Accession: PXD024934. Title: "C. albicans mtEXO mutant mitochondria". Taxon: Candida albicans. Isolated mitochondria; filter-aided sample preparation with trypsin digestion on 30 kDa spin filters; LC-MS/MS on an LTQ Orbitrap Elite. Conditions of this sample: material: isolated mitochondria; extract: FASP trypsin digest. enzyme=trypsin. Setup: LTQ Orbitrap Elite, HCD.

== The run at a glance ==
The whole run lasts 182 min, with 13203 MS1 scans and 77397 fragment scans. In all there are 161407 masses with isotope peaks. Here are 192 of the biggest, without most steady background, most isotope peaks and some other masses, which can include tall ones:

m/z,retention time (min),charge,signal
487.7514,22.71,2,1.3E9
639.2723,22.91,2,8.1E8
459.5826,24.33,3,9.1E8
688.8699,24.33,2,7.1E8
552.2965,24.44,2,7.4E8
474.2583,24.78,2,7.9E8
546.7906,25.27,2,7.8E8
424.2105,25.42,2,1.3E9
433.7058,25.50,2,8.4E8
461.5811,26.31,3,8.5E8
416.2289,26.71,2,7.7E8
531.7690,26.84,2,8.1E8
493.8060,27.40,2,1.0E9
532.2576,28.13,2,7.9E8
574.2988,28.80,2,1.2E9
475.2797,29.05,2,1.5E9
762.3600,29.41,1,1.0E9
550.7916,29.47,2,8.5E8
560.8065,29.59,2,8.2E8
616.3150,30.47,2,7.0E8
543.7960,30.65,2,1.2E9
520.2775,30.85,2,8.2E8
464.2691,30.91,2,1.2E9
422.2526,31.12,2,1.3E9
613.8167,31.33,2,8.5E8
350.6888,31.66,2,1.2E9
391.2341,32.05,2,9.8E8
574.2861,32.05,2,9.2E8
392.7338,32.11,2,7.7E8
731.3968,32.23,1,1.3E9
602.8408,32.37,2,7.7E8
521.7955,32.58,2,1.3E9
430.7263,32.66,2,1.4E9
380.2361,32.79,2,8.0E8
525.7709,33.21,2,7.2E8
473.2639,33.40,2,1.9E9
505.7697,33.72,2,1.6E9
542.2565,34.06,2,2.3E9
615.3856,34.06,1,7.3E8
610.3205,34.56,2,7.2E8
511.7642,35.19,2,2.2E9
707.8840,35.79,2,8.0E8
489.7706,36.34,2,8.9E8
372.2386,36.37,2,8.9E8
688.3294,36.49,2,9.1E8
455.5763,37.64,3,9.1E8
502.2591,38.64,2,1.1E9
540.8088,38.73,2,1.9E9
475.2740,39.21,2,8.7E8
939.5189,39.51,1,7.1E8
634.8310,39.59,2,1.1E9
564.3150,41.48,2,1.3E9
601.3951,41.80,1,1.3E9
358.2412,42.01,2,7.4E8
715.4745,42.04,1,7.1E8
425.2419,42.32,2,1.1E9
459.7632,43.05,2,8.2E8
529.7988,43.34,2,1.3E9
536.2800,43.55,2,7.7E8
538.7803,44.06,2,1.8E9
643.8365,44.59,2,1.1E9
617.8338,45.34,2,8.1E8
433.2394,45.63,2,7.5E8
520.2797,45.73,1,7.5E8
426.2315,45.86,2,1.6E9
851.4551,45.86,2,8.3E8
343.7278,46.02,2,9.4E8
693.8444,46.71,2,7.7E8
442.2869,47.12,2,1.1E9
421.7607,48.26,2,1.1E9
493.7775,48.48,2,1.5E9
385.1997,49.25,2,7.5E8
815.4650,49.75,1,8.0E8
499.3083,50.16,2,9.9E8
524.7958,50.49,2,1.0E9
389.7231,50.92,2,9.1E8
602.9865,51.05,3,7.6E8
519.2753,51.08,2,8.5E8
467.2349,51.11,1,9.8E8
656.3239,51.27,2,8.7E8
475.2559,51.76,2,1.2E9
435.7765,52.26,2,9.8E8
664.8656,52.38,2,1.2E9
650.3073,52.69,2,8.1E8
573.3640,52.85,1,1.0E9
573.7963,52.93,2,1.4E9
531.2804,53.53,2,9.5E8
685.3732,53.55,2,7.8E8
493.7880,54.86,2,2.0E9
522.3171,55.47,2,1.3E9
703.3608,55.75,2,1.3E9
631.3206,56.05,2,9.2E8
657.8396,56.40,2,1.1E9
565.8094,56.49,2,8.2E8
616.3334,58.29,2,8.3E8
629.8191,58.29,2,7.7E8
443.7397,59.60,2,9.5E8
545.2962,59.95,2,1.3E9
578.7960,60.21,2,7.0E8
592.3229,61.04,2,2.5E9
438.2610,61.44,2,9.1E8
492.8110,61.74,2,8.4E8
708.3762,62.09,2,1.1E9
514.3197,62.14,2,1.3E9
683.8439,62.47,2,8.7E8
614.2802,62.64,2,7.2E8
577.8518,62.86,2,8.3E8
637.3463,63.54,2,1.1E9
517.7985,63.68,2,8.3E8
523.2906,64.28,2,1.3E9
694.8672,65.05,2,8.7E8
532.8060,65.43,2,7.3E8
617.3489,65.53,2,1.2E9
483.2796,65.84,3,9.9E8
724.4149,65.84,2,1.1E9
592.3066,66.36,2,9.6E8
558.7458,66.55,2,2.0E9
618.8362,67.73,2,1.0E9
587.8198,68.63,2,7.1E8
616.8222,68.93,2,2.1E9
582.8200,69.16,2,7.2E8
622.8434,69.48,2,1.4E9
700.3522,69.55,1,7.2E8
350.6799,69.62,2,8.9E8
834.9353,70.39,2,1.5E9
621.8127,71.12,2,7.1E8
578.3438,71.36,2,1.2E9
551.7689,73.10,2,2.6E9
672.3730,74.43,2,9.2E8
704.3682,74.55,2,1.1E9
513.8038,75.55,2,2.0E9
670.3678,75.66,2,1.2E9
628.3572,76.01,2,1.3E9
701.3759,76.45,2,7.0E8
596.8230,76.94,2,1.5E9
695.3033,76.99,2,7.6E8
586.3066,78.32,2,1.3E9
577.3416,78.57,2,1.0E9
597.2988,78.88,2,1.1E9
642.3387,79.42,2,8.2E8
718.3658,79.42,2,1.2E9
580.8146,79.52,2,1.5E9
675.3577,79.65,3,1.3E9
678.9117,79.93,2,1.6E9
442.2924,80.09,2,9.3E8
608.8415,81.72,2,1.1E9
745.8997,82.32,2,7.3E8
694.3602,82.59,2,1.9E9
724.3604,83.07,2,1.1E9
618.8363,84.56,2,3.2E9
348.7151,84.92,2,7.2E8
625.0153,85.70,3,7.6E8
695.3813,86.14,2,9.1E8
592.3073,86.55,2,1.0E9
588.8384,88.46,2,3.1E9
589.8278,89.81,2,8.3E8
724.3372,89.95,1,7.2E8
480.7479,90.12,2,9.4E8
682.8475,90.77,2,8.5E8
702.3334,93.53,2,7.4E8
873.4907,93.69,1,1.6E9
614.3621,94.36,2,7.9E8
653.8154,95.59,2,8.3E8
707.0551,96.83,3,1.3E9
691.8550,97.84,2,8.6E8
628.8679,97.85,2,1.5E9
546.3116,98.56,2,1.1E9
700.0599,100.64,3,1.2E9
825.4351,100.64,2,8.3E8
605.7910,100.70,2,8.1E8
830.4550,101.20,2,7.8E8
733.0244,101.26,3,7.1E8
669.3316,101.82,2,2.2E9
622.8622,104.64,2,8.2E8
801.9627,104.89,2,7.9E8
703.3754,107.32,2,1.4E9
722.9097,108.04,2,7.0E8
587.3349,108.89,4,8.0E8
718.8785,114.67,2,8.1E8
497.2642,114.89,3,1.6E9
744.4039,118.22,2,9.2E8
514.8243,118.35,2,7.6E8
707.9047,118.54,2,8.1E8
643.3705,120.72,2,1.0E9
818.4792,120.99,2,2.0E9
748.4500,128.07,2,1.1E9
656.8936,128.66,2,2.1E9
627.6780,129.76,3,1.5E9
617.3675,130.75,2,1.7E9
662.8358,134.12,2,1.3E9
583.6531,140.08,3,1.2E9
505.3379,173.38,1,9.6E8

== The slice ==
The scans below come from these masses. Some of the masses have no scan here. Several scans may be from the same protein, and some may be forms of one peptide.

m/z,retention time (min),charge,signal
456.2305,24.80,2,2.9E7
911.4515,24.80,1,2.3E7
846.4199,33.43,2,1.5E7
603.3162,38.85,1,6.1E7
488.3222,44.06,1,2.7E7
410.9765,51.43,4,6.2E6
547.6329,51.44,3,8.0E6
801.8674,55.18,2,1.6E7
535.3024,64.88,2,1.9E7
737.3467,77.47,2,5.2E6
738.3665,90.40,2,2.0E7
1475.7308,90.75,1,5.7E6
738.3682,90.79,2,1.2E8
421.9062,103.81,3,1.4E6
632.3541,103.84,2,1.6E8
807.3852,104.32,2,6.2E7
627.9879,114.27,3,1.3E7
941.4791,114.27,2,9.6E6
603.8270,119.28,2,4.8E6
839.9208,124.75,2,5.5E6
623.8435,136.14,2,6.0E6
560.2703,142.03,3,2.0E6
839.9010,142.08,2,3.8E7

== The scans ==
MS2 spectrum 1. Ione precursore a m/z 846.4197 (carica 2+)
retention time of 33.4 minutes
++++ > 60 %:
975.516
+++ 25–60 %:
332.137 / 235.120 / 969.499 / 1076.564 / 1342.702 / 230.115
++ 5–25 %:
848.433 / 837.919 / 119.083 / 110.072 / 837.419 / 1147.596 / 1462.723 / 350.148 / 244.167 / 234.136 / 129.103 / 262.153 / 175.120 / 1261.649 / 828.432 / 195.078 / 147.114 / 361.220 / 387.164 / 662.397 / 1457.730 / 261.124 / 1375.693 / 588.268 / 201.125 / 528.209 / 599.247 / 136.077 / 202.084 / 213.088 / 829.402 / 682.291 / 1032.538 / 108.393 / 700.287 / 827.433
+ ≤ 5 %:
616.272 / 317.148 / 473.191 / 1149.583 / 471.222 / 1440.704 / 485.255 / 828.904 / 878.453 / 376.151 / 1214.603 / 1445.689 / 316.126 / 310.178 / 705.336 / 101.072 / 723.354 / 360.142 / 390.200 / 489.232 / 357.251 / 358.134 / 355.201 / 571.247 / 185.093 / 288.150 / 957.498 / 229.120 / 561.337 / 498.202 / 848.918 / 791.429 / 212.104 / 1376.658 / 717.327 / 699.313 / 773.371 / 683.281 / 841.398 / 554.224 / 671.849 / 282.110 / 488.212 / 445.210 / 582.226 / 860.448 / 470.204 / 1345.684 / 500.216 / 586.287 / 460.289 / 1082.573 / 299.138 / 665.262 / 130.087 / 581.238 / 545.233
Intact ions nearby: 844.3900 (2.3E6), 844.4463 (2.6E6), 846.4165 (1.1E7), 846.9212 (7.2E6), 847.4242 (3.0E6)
Assignment: TQSNNATPSETTVVSR [confident, 99%]
From: RNA cytidine acetyltransferase (NAT10, Q5A6P2)
Interpreted peaks:
101.07 → imm. Q
175.12 → y1
212.10 → b2-H2O
213.09 → b2-NH3
230.12 → b2
262.15 → y2
299.14 → b3-H2O
316.13 → int. SNN
317.15 → b3
361.22 → y3
387.16 → int. SNNA
460.29 → y4
528.21 → b5-NH3
545.23 → b5
561.34 → y5
599.25 → b6-NH3
616.27 → b6
699.31 → b7-H2O
700.29 → b7-NH3
717.33 → b7
723.35 → y14-NH3++
791.43 → y7
837.42 → parent-H2O++
837.92 → parent-H2O++ M+1
860.45 → y8-H2O
878.45 → y8
957.50 → y9-H2O
975.52 → y9
1076.56 → y10
1147.60 → y11
1261.65 → y12
1375.69 → y13
1445.69 → y14-NH3
1462.72 → y14
Looks chimeric with: HPDPYIPPC[Carbamidomethyl]RPGGTK, 2+, precursor 846.42. Ions: y1 147.11, b2 235.12, b3 350.15, y9 969.50, y12 1342.70, y13 1457.73

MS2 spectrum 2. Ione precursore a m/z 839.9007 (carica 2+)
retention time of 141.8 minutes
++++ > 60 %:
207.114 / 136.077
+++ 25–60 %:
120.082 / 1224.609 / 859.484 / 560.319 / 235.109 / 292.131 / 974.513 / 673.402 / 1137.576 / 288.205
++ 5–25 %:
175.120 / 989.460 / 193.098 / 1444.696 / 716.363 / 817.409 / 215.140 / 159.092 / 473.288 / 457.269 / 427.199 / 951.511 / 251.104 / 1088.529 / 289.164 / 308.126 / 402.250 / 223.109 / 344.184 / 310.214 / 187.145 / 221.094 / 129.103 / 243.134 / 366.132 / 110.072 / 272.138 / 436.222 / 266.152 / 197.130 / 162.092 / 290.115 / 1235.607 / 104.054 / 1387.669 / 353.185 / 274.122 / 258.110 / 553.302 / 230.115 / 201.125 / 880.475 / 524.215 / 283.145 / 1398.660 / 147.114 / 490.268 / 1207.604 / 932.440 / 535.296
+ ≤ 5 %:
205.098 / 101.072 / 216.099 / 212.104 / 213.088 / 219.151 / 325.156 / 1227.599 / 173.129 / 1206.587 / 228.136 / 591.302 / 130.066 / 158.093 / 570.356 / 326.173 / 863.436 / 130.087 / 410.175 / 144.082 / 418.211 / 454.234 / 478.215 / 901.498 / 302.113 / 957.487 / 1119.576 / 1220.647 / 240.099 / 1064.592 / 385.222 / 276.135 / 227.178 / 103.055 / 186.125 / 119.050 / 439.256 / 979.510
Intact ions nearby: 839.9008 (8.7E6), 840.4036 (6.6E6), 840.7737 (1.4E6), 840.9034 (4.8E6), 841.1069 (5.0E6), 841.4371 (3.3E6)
Assignment: SFGYSYDWLSALNR [confident, 99%]
From: Meiotic sister chromatid recombination protein 1 (CAALFM_CR09140CA, A0A1D8PTW2)
Interpreted peaks:
120.08 → imm. F
136.08 → imm. Y
158.09 → y1-NH3
159.09 → imm. W
173.13 → int. LS-CO
175.12 → y1
193.10 → int. GY-CO
201.13 → int. LS
205.10 → int. FG
207.11 → a2
221.09 → int. GY
223.11 → int. YS-CO
228.14 → int. LN
235.11 → b2
251.10 → int. YS
272.14 → y2-NH3
274.12 → b3-H2O
289.16 → y2
290.12 → int. GYS-H2O
292.13 → b3
302.11 → int. DW
308.13 → int. GYS
366.13 → int. SYD
385.22 → y3-NH3
402.25 → y3
473.29 → y4
524.22 → b5-H2O
560.32 → y5
673.40 → y6
859.48 → y7
957.49 → y8-NH3
974.51 → y8
1119.58 → y9-H2O
1137.58 → y9
1224.61 → y10
1387.67 → y11
1444.70 → y12

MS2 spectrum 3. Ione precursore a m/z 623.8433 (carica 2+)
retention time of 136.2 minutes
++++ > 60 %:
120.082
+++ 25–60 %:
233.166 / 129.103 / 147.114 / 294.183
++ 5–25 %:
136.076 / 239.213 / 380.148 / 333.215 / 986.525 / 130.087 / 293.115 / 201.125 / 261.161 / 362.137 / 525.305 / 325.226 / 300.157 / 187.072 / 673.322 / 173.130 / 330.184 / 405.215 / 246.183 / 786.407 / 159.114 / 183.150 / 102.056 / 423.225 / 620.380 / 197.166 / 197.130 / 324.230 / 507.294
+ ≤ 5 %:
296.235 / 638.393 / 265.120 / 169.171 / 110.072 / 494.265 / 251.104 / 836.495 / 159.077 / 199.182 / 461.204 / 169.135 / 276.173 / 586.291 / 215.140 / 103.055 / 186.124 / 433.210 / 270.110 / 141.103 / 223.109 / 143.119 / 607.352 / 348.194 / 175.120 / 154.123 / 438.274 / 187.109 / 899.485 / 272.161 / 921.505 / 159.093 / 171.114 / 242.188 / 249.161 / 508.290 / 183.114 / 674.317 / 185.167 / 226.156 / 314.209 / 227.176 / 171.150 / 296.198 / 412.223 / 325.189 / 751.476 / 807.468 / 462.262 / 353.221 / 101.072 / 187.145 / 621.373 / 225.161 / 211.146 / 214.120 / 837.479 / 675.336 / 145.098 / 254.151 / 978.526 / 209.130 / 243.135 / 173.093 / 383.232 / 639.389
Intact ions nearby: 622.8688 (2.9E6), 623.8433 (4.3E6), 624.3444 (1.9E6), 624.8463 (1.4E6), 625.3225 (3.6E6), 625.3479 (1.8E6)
Assignment: FLSLLSYEFK [confident, 99%]
From: RNA cytidine acetyltransferase (NAT10, Q5A6P2)
Interpreted peaks:
102.06 → imm. E
120.08 → imm. F
129.10 → y1-H2O
130.09 → y1-NH3
136.08 → imm. Y
147.11 → y1
173.13 → int. LS-CO
183.11 → int. LS-H2O
199.18 → int. LL-CO
201.13 → int. LS
223.11 → int. SY-CO
227.18 → int. LL
233.17 → a2
251.10 → int. SY
261.16 → b2
265.12 → int. YE-CO
276.17 → y2-H2O
293.12 → int. YE
294.18 → y2
296.20 → int. LSL-H2O
314.21 → int. LSL
330.18 → b3-H2O
348.19 → b3
362.14 → int. SYE-H2O
380.15 → int. SYE
405.22 → y3-H2O
423.23 → y3
586.29 → y4
673.32 → y5
786.41 → y6
899.49 → y7
986.53 → y8

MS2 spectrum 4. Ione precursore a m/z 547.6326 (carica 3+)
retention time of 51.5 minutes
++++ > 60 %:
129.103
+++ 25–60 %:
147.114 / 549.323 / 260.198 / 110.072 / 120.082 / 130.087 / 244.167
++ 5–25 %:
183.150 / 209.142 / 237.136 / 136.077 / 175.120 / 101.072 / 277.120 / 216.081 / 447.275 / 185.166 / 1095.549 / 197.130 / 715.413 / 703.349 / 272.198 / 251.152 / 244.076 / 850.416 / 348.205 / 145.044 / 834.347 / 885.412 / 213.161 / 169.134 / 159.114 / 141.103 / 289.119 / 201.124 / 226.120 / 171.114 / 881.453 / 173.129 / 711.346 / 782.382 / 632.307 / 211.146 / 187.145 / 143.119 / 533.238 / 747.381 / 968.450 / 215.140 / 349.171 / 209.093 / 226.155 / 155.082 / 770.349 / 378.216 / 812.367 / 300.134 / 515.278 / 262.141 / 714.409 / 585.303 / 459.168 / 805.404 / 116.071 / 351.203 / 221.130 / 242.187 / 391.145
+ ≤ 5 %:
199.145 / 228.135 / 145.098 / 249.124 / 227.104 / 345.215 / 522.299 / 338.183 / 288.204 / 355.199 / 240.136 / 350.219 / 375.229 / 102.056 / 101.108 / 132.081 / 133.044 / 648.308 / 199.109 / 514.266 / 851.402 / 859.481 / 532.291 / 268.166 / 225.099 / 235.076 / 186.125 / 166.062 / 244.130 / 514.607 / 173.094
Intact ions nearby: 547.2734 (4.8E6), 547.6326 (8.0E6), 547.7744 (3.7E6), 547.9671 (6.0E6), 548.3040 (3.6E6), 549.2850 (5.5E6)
Assignment: VPIHVPIANDHVSDK [confident, 99%]
From: Uncharacterized protein (CAALFM_C108760WA, A0A1D8PEE8)
Interpreted peaks:
101.11 → imm. K
110.07 → imm. H
129.10 → y1-H2O
130.09 → y1-NH3
147.11 → y1
169.13 → a2
197.13 → b2
244.13 → y2-H2O
262.14 → y2
349.17 → y3
447.28 → b4
514.61 → y14+++
585.30 → y5
885.41 → y8
1095.55 → y10
Looks chimeric with: M[Oxidation]SSHIFDLK, 2+, precursor 547.27. Ions: b2 235.08, y2 260.20, y3 375.23, b4 459.17, y4 522.30, b7 834.35

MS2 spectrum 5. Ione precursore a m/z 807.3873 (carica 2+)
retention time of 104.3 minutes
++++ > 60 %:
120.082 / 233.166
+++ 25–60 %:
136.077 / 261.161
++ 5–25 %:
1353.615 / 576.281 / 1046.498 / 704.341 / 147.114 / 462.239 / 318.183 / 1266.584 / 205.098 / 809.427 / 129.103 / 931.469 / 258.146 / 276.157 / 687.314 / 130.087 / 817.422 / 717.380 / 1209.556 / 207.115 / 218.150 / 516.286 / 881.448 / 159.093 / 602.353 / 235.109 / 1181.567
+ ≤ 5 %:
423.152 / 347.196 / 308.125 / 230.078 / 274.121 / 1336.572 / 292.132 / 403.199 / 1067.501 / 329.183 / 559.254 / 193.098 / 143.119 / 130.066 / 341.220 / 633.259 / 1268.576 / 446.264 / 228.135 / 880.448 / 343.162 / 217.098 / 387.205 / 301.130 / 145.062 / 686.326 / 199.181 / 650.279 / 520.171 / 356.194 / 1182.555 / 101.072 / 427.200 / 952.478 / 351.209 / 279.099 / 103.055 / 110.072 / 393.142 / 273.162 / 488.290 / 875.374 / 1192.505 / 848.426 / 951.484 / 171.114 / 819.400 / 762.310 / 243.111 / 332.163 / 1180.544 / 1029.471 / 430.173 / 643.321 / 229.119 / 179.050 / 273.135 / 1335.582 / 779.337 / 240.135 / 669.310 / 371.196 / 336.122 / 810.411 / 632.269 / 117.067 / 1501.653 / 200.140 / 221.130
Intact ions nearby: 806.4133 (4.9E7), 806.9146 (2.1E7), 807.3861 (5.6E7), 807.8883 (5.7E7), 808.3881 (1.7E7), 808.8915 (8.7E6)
Assignment: LFSGYDNLQNWEK [confident, 99%]
From: Meiotic sister chromatid recombination protein 1 (CAALFM_CR09140CA, A0A1D8PTW2)
Interpreted peaks:
101.07 → imm. Q
117.07 → int. SG-CO
120.08 → imm. F
129.10 → y1-H2O
130.09 → y1-NH3
136.08 → imm. Y
145.06 → int. SG
147.11 → y1
159.09 → imm. W
200.14 → int. NL-CO
207.12 → int. FS-CO
217.10 → int. FS-H2O
228.14 → int. NL
230.08 → int. DN
233.17 → a2
235.11 → int. FS
243.11 → int. QN
258.15 → y2-H2O
261.16 → b2
273.14 → int. NW-CO
274.12 → int. FSG-H2O
276.16 → y2
279.10 → int. YD
292.13 → int. FSG
301.13 → int. NW
308.13 → int. SGY
336.12 → int. GYD
343.16 → int. DNL
356.19 → int. NLQ
387.21 → b4-H2O
393.14 → int. YDN
423.15 → int. SGYD
430.17 → int. NWE
462.24 → y3
559.25 → y4-NH3
576.28 → y4
686.33 → y5-H2O
687.31 → y5-NH3
704.34 → y5
779.34 → b7-H2O
817.42 → y6
931.47 → y7
1029.47 → y8-NH3
1046.50 → y8
1209.56 → y9
1266.58 → y10
1353.62 → y11

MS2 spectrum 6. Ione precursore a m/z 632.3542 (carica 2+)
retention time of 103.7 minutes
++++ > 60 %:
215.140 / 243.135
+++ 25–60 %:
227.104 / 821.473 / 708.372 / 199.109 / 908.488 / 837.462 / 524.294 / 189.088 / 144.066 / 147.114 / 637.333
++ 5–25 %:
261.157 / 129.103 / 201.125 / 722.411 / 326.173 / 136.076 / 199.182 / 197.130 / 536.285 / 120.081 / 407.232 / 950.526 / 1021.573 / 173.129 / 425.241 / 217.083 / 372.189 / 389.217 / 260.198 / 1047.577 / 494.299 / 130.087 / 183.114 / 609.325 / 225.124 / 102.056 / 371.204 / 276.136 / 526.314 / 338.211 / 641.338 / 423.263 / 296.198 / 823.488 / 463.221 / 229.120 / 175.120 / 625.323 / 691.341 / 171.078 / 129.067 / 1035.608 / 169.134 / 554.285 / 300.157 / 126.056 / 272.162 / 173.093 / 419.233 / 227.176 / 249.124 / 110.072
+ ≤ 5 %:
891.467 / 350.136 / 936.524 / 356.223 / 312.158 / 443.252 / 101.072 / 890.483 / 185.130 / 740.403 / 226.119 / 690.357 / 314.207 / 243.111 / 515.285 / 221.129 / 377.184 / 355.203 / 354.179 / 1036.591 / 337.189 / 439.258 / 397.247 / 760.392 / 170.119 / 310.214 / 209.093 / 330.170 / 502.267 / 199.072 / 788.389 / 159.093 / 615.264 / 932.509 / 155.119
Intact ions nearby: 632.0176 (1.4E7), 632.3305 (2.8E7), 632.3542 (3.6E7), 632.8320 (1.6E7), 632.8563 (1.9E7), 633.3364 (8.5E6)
Assignment: ELLSLATFQNK [confident, 99%]
From: Meiotic sister chromatid recombination protein 1 (CAALFM_CR09140CA, A0A1D8PTW2)
Interpreted peaks:
101.07 → imm. Q
102.06 → a1
120.08 → imm. F
129.10 → y1-H2O
130.09 → y1-NH3
147.11 → y1
215.14 → a2
225.12 → b2-H2O
243.14 → b2
261.16 → y2
272.16 → int. SLA
296.20 → int. LLS-H2O
314.21 → int. LLS
338.21 → b3-H2O
356.22 → b3
371.20 → y3-H2O
372.19 → y3-NH3
377.18 → int. TFQ
389.22 → y3
425.24 → b4-H2O
443.25 → b4
536.29 → y4
637.33 → y5
690.36 → y6-H2O
691.34 → y6-NH3
708.37 → y6
890.48 → y8-H2O
891.47 → y8-NH3
908.49 → y8
1021.57 → y9
Looks chimeric with: DTPEVLDAYLK, 2+, precursor 632.33. Ions: b2 217.08, y2 260.20, y3 423.26, y4 494.30, y5 609.33, y6 722.41, y8 950.53, y9 1047.58

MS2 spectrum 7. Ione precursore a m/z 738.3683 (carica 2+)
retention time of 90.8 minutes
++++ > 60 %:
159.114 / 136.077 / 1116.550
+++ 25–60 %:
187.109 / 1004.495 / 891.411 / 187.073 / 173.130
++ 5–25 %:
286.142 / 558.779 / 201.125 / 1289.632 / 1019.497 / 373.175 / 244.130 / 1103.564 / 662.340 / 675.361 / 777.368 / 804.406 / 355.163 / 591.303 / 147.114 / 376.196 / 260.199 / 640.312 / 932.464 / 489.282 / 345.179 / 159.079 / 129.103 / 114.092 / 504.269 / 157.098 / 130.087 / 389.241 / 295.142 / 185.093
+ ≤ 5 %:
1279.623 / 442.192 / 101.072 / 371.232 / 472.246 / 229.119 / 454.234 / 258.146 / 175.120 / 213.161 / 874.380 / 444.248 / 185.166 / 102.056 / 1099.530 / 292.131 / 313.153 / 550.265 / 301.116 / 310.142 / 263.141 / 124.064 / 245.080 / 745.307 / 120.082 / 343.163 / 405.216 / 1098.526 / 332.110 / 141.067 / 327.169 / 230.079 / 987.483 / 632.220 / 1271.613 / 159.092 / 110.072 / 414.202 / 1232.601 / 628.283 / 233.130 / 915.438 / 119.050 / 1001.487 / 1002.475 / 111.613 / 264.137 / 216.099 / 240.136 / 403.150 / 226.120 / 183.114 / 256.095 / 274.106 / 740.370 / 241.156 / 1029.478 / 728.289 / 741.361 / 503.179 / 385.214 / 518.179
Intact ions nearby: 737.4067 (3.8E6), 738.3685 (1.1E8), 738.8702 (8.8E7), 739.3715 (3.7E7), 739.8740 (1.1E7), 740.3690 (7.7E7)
Assignment: SVGEVLNDASDELK [confident, 99%]
From: Meiotic sister chromatid recombination protein 1 (CAALFM_CR09140CA, A0A1D8PTW2)
Interpreted peaks:
102.06 → imm. E
129.10 → y1-H2O
130.09 → y1-NH3
141.07 → int. AS-H2O
147.11 → y1
157.10 → int. VG
159.08 → int. AS
159.11 → a2
185.17 → int. VL-CO
187.07 → int. GE
187.11 → b2
201.13 → int. EV-CO
213.16 → int. VL
226.12 → b3-H2O
229.12 → int. EV
230.08 → int. ND
244.13 → b3
245.08 → int. DE
256.10 → int. DAS-H2O
260.20 → y2
274.11 → int. DAS
286.14 → int. VGE
301.12 → int. NDA
332.11 → int. SDE
343.16 → int. LND
345.18 → a4
355.16 → b4-H2O
371.23 → y3-H2O
373.18 → b4
389.24 → y3
403.15 → int. ASDE
414.20 → int. LNDA
444.25 → a5
454.23 → b5-H2O
472.25 → b5
504.27 → y4
591.30 → y5
662.34 → y6
777.37 → y7
874.38 → y8-NH3
891.41 → y8
1004.50 → y9
1103.56 → y10
1232.60 → y11
1271.61 → y12-H2O
1289.63 → y12

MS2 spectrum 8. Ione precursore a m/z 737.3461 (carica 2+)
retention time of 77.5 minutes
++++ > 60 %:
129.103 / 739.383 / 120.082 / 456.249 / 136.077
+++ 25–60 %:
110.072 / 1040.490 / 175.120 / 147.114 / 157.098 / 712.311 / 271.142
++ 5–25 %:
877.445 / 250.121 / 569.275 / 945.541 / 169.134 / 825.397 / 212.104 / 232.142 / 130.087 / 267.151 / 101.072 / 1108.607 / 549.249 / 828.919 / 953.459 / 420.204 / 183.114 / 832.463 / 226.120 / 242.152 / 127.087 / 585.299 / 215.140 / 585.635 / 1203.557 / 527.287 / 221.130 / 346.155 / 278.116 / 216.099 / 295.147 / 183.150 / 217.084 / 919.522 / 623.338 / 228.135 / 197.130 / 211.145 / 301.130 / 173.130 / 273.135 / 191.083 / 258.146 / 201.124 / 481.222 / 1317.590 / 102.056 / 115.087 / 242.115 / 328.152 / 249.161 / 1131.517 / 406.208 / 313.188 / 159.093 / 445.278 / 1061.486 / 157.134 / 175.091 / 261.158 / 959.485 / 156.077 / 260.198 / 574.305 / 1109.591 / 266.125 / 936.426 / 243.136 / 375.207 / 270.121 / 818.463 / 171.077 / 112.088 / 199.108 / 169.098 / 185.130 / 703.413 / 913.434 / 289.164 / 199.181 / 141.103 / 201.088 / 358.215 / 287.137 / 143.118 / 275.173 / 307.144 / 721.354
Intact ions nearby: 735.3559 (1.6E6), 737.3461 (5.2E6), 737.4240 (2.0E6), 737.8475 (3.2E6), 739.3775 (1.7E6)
Assignment: GVNYSQLYEMNR [confident, 99%]
From: Uncharacterized protein (CAALFM_C108760WA, A0A1D8PEE8)
Interpreted peaks:
101.07 → imm. Q
102.06 → imm. E
112.09 → imm. R-NH3
129.10 → a2
136.08 → imm. Y
157.10 → b2
175.12 → y1
271.14 → b3
289.16 → y2
420.20 → y3
549.25 → y4
712.31 → y5
825.40 → y6
936.43 → y7-NH3
953.46 → y7
1040.49 → y8
1203.56 → y9
1317.59 → y10

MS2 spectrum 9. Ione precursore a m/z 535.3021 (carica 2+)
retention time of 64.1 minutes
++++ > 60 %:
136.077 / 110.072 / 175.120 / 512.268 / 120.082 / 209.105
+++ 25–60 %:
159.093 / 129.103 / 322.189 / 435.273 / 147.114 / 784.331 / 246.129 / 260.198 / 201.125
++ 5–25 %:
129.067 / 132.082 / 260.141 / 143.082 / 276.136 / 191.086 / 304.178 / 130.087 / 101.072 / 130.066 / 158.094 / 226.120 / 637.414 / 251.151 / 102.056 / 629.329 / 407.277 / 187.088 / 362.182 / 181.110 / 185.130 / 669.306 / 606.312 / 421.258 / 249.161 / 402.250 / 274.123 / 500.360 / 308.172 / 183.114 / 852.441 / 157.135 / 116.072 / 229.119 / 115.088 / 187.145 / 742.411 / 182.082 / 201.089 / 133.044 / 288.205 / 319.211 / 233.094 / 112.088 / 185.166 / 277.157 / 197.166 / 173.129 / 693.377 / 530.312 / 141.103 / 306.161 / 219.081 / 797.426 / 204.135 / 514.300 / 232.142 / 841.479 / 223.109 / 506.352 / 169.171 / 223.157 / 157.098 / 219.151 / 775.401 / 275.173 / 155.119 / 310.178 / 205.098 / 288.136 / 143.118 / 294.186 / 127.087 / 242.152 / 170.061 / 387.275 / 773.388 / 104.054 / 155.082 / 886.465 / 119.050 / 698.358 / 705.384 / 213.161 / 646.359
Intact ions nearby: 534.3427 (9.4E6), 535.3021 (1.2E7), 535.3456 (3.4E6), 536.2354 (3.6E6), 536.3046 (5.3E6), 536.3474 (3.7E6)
Assignment: EVVLDEPIR [fairly confident, 90%]
From: RNA cytidine acetyltransferase (NAT10, Q5A6P2)
Interpreted peaks:
102.06 → a1
112.09 → imm. R-NH3
158.09 → y1-NH3
175.12 → y1
201.13 → a2
229.12 → b2
288.21 → y2
306.16 → y5-H2O++
310.18 → b3-H2O
514.30 → y4
629.33 → y5
742.41 → y6
841.48 → y7

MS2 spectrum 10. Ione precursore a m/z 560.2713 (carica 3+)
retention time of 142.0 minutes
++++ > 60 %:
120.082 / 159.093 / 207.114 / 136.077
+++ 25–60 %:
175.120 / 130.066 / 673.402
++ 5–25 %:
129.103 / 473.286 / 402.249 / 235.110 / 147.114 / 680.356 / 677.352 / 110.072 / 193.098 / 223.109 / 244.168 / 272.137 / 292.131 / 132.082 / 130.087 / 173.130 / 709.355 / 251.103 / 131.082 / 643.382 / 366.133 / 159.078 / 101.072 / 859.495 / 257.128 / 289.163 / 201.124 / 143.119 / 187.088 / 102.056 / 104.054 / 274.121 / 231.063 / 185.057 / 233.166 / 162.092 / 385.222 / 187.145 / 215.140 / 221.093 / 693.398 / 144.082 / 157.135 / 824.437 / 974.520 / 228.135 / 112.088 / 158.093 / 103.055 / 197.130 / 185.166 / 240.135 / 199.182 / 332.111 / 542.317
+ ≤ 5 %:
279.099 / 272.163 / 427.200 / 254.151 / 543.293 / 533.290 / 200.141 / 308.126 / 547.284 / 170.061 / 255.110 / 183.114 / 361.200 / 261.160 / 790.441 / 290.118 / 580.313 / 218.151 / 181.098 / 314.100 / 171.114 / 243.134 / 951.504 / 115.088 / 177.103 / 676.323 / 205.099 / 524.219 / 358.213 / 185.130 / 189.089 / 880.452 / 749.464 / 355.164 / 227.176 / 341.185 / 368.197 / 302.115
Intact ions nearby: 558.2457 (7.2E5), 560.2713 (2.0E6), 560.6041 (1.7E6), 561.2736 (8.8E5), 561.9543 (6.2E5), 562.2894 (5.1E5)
Same neutral mass as scan 2, at another charge and at about the same time. Recurring here: scan 2's b2, b3, y1, y2, y3, y4, y6 and y8.
Assignment: SFGYSYDWLSALNR [confident, 99%]
From: Meiotic sister chromatid recombination protein 1 (CAALFM_CR09140CA, A0A1D8PTW2)
Interpreted peaks:
112.09 → imm. R-NH3
120.08 → imm. F
131.08 → int. SA-CO
136.08 → imm. Y
157.14 → int. AL-CO
158.09 → y1-NH3
159.08 → int. SA
159.09 → imm. W
173.13 → int. LS-CO
175.12 → y1
177.10 → int. FG-CO
183.11 → int. LS-H2O
185.13 → int. AL
193.10 → int. GY-CO
200.14 → int. LN-CO
201.12 → int. LS
205.10 → int. FG
207.11 → a2
221.09 → int. GY
223.11 → int. YS-CO
228.14 → int. LN
235.11 → b2
251.10 → int. YS
254.15 → int. LSA-H2O
272.14 → y2-NH3
272.16 → int. LSA
274.12 → b3-H2O
279.10 → int. YD
289.16 → y2
290.12 → int. GYS-H2O
292.13 → b3
302.12 → int. DW
308.13 → int. GYS
366.13 → int. SYD
385.22 → y3-NH3
402.25 → y3
473.29 → y4
524.22 → b5-H2O
543.29 → y5-NH3
673.40 → y6
974.52 → y8

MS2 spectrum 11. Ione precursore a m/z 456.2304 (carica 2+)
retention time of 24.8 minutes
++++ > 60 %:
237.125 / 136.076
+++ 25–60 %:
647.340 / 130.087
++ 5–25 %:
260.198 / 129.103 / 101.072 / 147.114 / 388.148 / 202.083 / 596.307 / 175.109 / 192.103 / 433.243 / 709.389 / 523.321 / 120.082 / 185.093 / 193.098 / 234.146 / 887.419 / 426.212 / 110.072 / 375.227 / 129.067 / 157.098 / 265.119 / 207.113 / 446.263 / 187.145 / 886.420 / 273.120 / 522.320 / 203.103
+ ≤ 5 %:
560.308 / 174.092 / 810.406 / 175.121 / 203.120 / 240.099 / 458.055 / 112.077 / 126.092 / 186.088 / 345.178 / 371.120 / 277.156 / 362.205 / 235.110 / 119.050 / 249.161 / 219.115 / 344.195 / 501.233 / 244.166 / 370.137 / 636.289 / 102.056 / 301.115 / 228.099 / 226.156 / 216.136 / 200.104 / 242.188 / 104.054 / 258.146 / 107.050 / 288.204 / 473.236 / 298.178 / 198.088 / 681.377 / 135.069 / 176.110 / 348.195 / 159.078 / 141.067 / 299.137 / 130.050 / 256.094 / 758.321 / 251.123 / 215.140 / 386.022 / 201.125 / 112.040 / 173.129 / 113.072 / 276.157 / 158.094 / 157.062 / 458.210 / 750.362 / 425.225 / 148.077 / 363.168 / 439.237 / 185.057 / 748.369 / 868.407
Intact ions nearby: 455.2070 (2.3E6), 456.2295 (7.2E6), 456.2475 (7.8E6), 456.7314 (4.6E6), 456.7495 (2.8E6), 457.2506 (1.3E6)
Assignment: TYSNADLK [confident, 99%]
From: Meiotic sister chromatid recombination protein 1 (CAALFM_CR09140CA, A0A1D8PTW2)
Interpreted peaks:
129.10 → y1-H2O
130.09 → y1-NH3
136.08 → imm. Y
147.11 → y1
158.09 → int. NA-CO
186.09 → int. NA
202.08 → int. SN
237.13 → a2
242.19 → y2-H2O
260.20 → y2
265.12 → b2
273.12 → int. SNA
301.12 → int. NAD
375.23 → y3
388.15 → int. SNAD
446.26 → y4
560.31 → y5
647.34 → y6
810.41 → y7

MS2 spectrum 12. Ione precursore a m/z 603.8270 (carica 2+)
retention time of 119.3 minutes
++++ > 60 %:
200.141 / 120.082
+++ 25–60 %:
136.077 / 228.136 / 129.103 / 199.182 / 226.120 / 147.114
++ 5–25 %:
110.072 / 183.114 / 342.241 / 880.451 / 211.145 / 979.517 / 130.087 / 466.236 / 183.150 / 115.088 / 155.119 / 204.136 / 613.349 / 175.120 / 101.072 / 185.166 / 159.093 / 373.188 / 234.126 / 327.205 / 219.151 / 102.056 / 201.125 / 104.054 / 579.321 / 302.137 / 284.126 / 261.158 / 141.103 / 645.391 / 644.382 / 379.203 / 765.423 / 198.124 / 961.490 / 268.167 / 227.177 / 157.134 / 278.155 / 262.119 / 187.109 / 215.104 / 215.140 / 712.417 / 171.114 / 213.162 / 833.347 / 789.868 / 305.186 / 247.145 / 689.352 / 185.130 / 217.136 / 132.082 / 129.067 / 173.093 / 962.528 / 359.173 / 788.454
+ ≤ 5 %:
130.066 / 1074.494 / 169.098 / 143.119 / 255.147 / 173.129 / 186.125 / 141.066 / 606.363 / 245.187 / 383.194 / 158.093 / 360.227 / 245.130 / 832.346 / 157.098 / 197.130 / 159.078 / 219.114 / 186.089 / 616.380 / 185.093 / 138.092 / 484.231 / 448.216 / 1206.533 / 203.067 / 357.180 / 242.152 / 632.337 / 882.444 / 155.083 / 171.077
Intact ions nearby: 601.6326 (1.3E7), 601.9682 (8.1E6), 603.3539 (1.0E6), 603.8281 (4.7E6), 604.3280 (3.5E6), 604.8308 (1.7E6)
Assignment: NLVDSVISTMK [confident, 99%]
From: Pre-mRNA-processing protein PRP40 (PRP40, Q5A878)
Interpreted peaks:
104.05 → imm. M
129.10 → y1-H2O
130.09 → y1-NH3
147.11 → y1
200.14 → a2
228.14 → b2
278.16 → y2
284.13 → int. VDS-H2O
302.14 → int. VDS
327.21 → b3
379.20 → y3
466.24 → y4
579.32 → y5
765.42 → y7
880.45 → y8
979.52 → y9

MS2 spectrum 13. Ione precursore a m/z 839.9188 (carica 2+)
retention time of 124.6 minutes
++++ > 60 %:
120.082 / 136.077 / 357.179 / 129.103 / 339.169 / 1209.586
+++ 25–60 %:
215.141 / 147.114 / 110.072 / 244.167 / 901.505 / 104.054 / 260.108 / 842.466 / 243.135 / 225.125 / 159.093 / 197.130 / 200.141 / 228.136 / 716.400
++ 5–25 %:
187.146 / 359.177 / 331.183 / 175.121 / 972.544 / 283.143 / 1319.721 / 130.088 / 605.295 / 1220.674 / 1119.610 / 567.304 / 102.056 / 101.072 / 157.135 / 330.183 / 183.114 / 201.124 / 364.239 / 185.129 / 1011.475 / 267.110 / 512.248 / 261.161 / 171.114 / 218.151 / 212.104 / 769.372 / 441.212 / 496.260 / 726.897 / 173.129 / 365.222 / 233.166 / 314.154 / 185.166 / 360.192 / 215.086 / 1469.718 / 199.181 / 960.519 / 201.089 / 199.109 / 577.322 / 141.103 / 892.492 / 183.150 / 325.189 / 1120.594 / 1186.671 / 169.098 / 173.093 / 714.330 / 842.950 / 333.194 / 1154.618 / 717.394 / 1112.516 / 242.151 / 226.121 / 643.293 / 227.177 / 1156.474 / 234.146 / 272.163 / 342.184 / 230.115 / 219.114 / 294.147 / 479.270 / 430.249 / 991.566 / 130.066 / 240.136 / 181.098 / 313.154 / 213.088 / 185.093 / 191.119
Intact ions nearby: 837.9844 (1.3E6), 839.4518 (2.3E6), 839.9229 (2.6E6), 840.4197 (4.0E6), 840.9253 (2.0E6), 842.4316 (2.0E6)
Assignment: ELNLPTNQAMAMFAK [confident, 99%]
From: RNA cytidine acetyltransferase (NAT10, Q5A6P2)
Interpreted peaks:
101.07 → imm. Q
102.06 → a1
104.05 → imm. M
120.08 → imm. F
129.10 → y1-H2O
130.09 → y1-NH3
147.11 → y1
200.14 → y2-H2O
201.12 → y2-NH3
215.14 → a2
218.15 → y2
225.13 → b2-H2O
243.14 → b2
313.15 → int. PTN
325.19 → int. NLP
339.17 → b3-H2O
357.18 → b3
365.22 → y3
441.21 → int. PTNQ
496.26 → y4
512.25 → int. PTNQA
567.30 → b5
605.30 → y11++
643.29 → int. PTNQAM
769.37 → y7
1011.48 → y9
1112.52 → y10
1209.59 → y11
Looks chimeric with: AGMVVTFAPAGVTTEVK, 2+, precursor 839.45. Ions: b3 260.11, b4 359.18, y5 577.32, y9 901.51, y10 972.54, y11 1119.61, y13 1319.72

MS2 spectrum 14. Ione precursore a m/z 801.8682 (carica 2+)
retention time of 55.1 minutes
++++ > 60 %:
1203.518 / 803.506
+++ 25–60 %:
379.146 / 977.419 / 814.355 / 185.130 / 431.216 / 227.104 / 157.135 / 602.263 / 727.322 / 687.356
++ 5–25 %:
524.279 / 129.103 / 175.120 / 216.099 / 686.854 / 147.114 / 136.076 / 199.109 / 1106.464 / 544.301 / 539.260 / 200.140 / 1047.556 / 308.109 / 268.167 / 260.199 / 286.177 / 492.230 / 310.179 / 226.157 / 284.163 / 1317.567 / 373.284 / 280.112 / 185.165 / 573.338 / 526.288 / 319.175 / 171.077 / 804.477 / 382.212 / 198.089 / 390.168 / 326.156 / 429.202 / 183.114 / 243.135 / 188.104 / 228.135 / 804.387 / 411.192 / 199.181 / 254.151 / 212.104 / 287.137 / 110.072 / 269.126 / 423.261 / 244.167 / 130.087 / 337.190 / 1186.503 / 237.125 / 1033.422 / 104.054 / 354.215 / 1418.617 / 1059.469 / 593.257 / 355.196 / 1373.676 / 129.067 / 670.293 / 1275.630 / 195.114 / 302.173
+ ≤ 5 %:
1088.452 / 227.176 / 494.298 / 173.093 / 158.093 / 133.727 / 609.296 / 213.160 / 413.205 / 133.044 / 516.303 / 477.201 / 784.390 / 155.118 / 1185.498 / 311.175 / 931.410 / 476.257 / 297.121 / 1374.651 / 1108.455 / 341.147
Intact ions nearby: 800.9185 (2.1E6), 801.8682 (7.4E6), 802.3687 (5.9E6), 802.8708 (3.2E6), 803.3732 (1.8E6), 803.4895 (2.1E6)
Assignment: IATNPEYSGMGYGSR [confident, 99%]
From: RNA cytidine acetyltransferase (NAT10, Q5A6P2)
Interpreted peaks:
104.05 → imm. M
136.08 → imm. Y
157.14 → a2
158.09 → y1-NH3
175.12 → y1
185.13 → b2
268.17 → b3-H2O
269.13 → int. ATN-H2O
286.18 → b3
287.14 → int. ATN
319.18 → y3
341.15 → int. NPE
382.21 → b4-H2O
390.17 → int. PEY
477.20 → int. PEYS
539.26 → y5
593.26 → y11-H2O++
602.26 → y11++
609.30 → b6-NH3
727.32 → y7
814.36 → y8
977.42 → y9
1088.45 → y10-H2O
1106.46 → y10
1185.50 → y11-H2O
1203.52 → y11
1317.57 → y12
1418.62 → y13

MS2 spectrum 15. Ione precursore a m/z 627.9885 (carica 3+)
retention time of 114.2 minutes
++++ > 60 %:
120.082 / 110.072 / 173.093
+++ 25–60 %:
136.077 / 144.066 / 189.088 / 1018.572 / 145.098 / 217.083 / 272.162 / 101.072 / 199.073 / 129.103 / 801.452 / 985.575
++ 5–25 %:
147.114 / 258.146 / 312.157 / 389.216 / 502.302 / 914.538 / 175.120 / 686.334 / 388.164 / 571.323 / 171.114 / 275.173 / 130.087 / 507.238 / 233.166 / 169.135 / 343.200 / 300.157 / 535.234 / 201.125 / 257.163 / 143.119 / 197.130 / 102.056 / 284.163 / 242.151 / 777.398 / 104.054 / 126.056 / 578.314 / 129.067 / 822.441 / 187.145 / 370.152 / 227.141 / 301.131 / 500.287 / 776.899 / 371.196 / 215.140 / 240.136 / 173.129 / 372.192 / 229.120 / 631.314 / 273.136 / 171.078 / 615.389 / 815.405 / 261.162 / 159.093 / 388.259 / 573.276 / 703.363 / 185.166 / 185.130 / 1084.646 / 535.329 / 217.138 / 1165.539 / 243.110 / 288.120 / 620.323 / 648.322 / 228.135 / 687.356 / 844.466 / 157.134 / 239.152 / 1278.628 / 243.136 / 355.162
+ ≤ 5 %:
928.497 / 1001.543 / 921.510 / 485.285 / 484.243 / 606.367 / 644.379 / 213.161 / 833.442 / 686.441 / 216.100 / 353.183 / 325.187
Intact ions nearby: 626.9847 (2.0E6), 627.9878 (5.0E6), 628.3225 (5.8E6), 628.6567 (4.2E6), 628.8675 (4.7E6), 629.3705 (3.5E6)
Assignment: DTLFSYHPVSEAFLQK [confident, 99%]
From: RNA cytidine acetyltransferase (NAT10, Q5A6P2)
Interpreted peaks:
101.07 → imm. Q
102.06 → imm. E
110.07 → imm. H
120.08 → imm. F
129.10 → y1-H2O
130.09 → y1-NH3
136.08 → imm. Y
147.11 → y1
189.09 → a2
199.07 → b2-H2O
217.08 → b2
257.16 → y2-H2O
258.15 → y2-NH3
275.17 → y2
284.16 → int. PVS
288.12 → int. SEA
312.16 → b3-H2O
370.15 → int. SYH-H2O
388.16 → int. SYH
388.26 → y3
484.24 → int. PVSEA
535.23 → int. FSYH
535.33 → y4
578.31 → y10++
606.37 → y5
631.31 → int. PVSEAF
703.36 → y12++
776.90 → y13++
777.40 → y13++ M+1
822.44 → y7
833.44 → y14++
921.51 → y8
1001.54 → y9-NH3
1018.57 → y9
Looks chimeric with: TAVALDAILNQK, 2+, precursor 628.87. Ions: b2 173.09, b3 272.16, b4 343.20, y3 389.22, y4 502.30, y5 615.39, y7 801.45, y8 914.54, y9 985.58, y10 1084.65

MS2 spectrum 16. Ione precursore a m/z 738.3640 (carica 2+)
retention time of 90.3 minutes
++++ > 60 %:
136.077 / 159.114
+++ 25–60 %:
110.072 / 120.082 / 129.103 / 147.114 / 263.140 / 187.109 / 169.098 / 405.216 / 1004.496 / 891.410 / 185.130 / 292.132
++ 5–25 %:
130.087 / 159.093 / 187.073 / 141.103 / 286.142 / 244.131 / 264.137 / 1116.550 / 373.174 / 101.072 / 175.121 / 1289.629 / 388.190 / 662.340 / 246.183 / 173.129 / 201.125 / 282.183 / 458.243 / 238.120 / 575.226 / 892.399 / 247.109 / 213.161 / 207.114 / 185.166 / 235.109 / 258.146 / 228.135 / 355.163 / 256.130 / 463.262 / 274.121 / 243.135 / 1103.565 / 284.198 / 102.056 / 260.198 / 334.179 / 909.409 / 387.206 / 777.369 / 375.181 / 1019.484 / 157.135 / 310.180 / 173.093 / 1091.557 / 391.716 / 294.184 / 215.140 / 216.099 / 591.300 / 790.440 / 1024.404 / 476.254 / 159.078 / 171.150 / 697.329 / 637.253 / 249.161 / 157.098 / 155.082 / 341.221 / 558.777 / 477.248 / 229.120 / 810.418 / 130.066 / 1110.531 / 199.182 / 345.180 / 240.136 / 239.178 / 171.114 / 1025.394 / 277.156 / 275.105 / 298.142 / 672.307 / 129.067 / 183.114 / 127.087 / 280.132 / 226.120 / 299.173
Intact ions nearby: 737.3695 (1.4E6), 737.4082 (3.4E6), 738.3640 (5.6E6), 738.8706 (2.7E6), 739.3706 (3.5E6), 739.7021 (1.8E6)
The same precursor as scan 7. The peaks in common include that scan's y2, y5, y6, y7, y8, y9, y10 and y12.
Assignment: SVGEVLNDASDELK [fairly confident, 90%]
From: Meiotic sister chromatid recombination protein 1 (CAALFM_CR09140CA, A0A1D8PTW2)
Interpreted peaks:
102.06 → imm. E
129.10 → y1-H2O
130.09 → y1-NH3
147.11 → y1
159.11 → a2
169.10 → b2-H2O
187.11 → b2
226.12 → b3-H2O
244.13 → b3
260.20 → y2
286.14 → int. VGE
345.18 → a4
355.16 → b4-H2O
373.17 → b4
591.30 → y5
662.34 → y6
777.37 → y7
891.41 → y8
1004.50 → y9
1103.57 → y10
1289.63 → y12

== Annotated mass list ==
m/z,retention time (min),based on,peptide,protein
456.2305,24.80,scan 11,TYSNADLK,Meiotic sister chromatid recombination protein 1 (A0A1D8PTW2)
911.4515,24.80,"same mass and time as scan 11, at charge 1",TYSNADLK,Meiotic sister chromatid recombination protein 1 (A0A1D8PTW2)
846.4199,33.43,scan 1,TQSNNATPSETTVVSR,NAT10
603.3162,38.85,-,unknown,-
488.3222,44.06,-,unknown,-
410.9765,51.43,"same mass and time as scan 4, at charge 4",VPIHVPIANDHVSDK,Uncharacterized protein (A0A1D8PEE8)
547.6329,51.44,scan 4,VPIHVPIANDHVSDK,Uncharacterized protein (A0A1D8PEE8)
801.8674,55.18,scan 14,IATNPEYSGMGYGSR,NAT10
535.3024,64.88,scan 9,EVVLDEPIR,NAT10
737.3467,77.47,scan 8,GVNYSQLYEMNR,Uncharacterized protein (A0A1D8PEE8)
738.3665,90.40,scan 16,SVGEVLNDASDELK,Meiotic sister chromatid recombination protein 1 (A0A1D8PTW2)
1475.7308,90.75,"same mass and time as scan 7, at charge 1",SVGEVLNDASDELK,Meiotic sister chromatid recombination protein 1 (A0A1D8PTW2)
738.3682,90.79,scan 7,SVGEVLNDASDELK,Meiotic sister chromatid recombination protein 1 (A0A1D8PTW2)
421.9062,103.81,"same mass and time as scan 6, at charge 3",ELLSLATFQNK,Meiotic sister chromatid recombination protein 1 (A0A1D8PTW2)
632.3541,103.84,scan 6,ELLSLATFQNK,Meiotic sister chromatid recombination protein 1 (A0A1D8PTW2)
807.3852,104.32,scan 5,LFSGYDNLQNWEK,Meiotic sister chromatid recombination protein 1 (A0A1D8PTW2)
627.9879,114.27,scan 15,DTLFSYHPVSEAFLQK,NAT10
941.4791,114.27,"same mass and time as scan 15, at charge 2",DTLFSYHPVSEAFLQK,NAT10
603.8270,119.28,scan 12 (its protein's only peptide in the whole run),NLVDSVISTMK,PRP40 (rests on one peptide)
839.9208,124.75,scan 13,ELNLPTNQAMAMFAK,NAT10
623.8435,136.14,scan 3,FLSLLSYEFK,NAT10
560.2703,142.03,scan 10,SFGYSYDWLSALNR,Meiotic sister chromatid recombination protein 1 (A0A1D8PTW2)
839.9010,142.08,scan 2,SFGYSYDWLSALNR,Meiotic sister chromatid recombination protein 1 (A0A1D8PTW2)

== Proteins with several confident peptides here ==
- Scans 1, 3, 9, 13, 14 and 15: 6 peptides of RNA cytidine acetyltransferase (NAT10, Q5A6P2). These scans cover residues 432-447, 464-472, 518-533, 634-648, 780-789 and 892-906 of its 1042 residues.
- Scans 2, 5, 6, 7, 10, 11 and 16: 5 peptides of Meiotic sister chromatid recombination protein 1 (CAALFM_CR09140CA, A0A1D8PTW2). These scans cover residues 702-709, 714-727 and 729-766 of its 788 residues.
- Scans 4 and 8: 2 peptides of Uncharacterized protein (CAALFM_C108760WA, A0A1D8PEE8). These scans cover residues 77-91 and 111-122 of its 349 residues.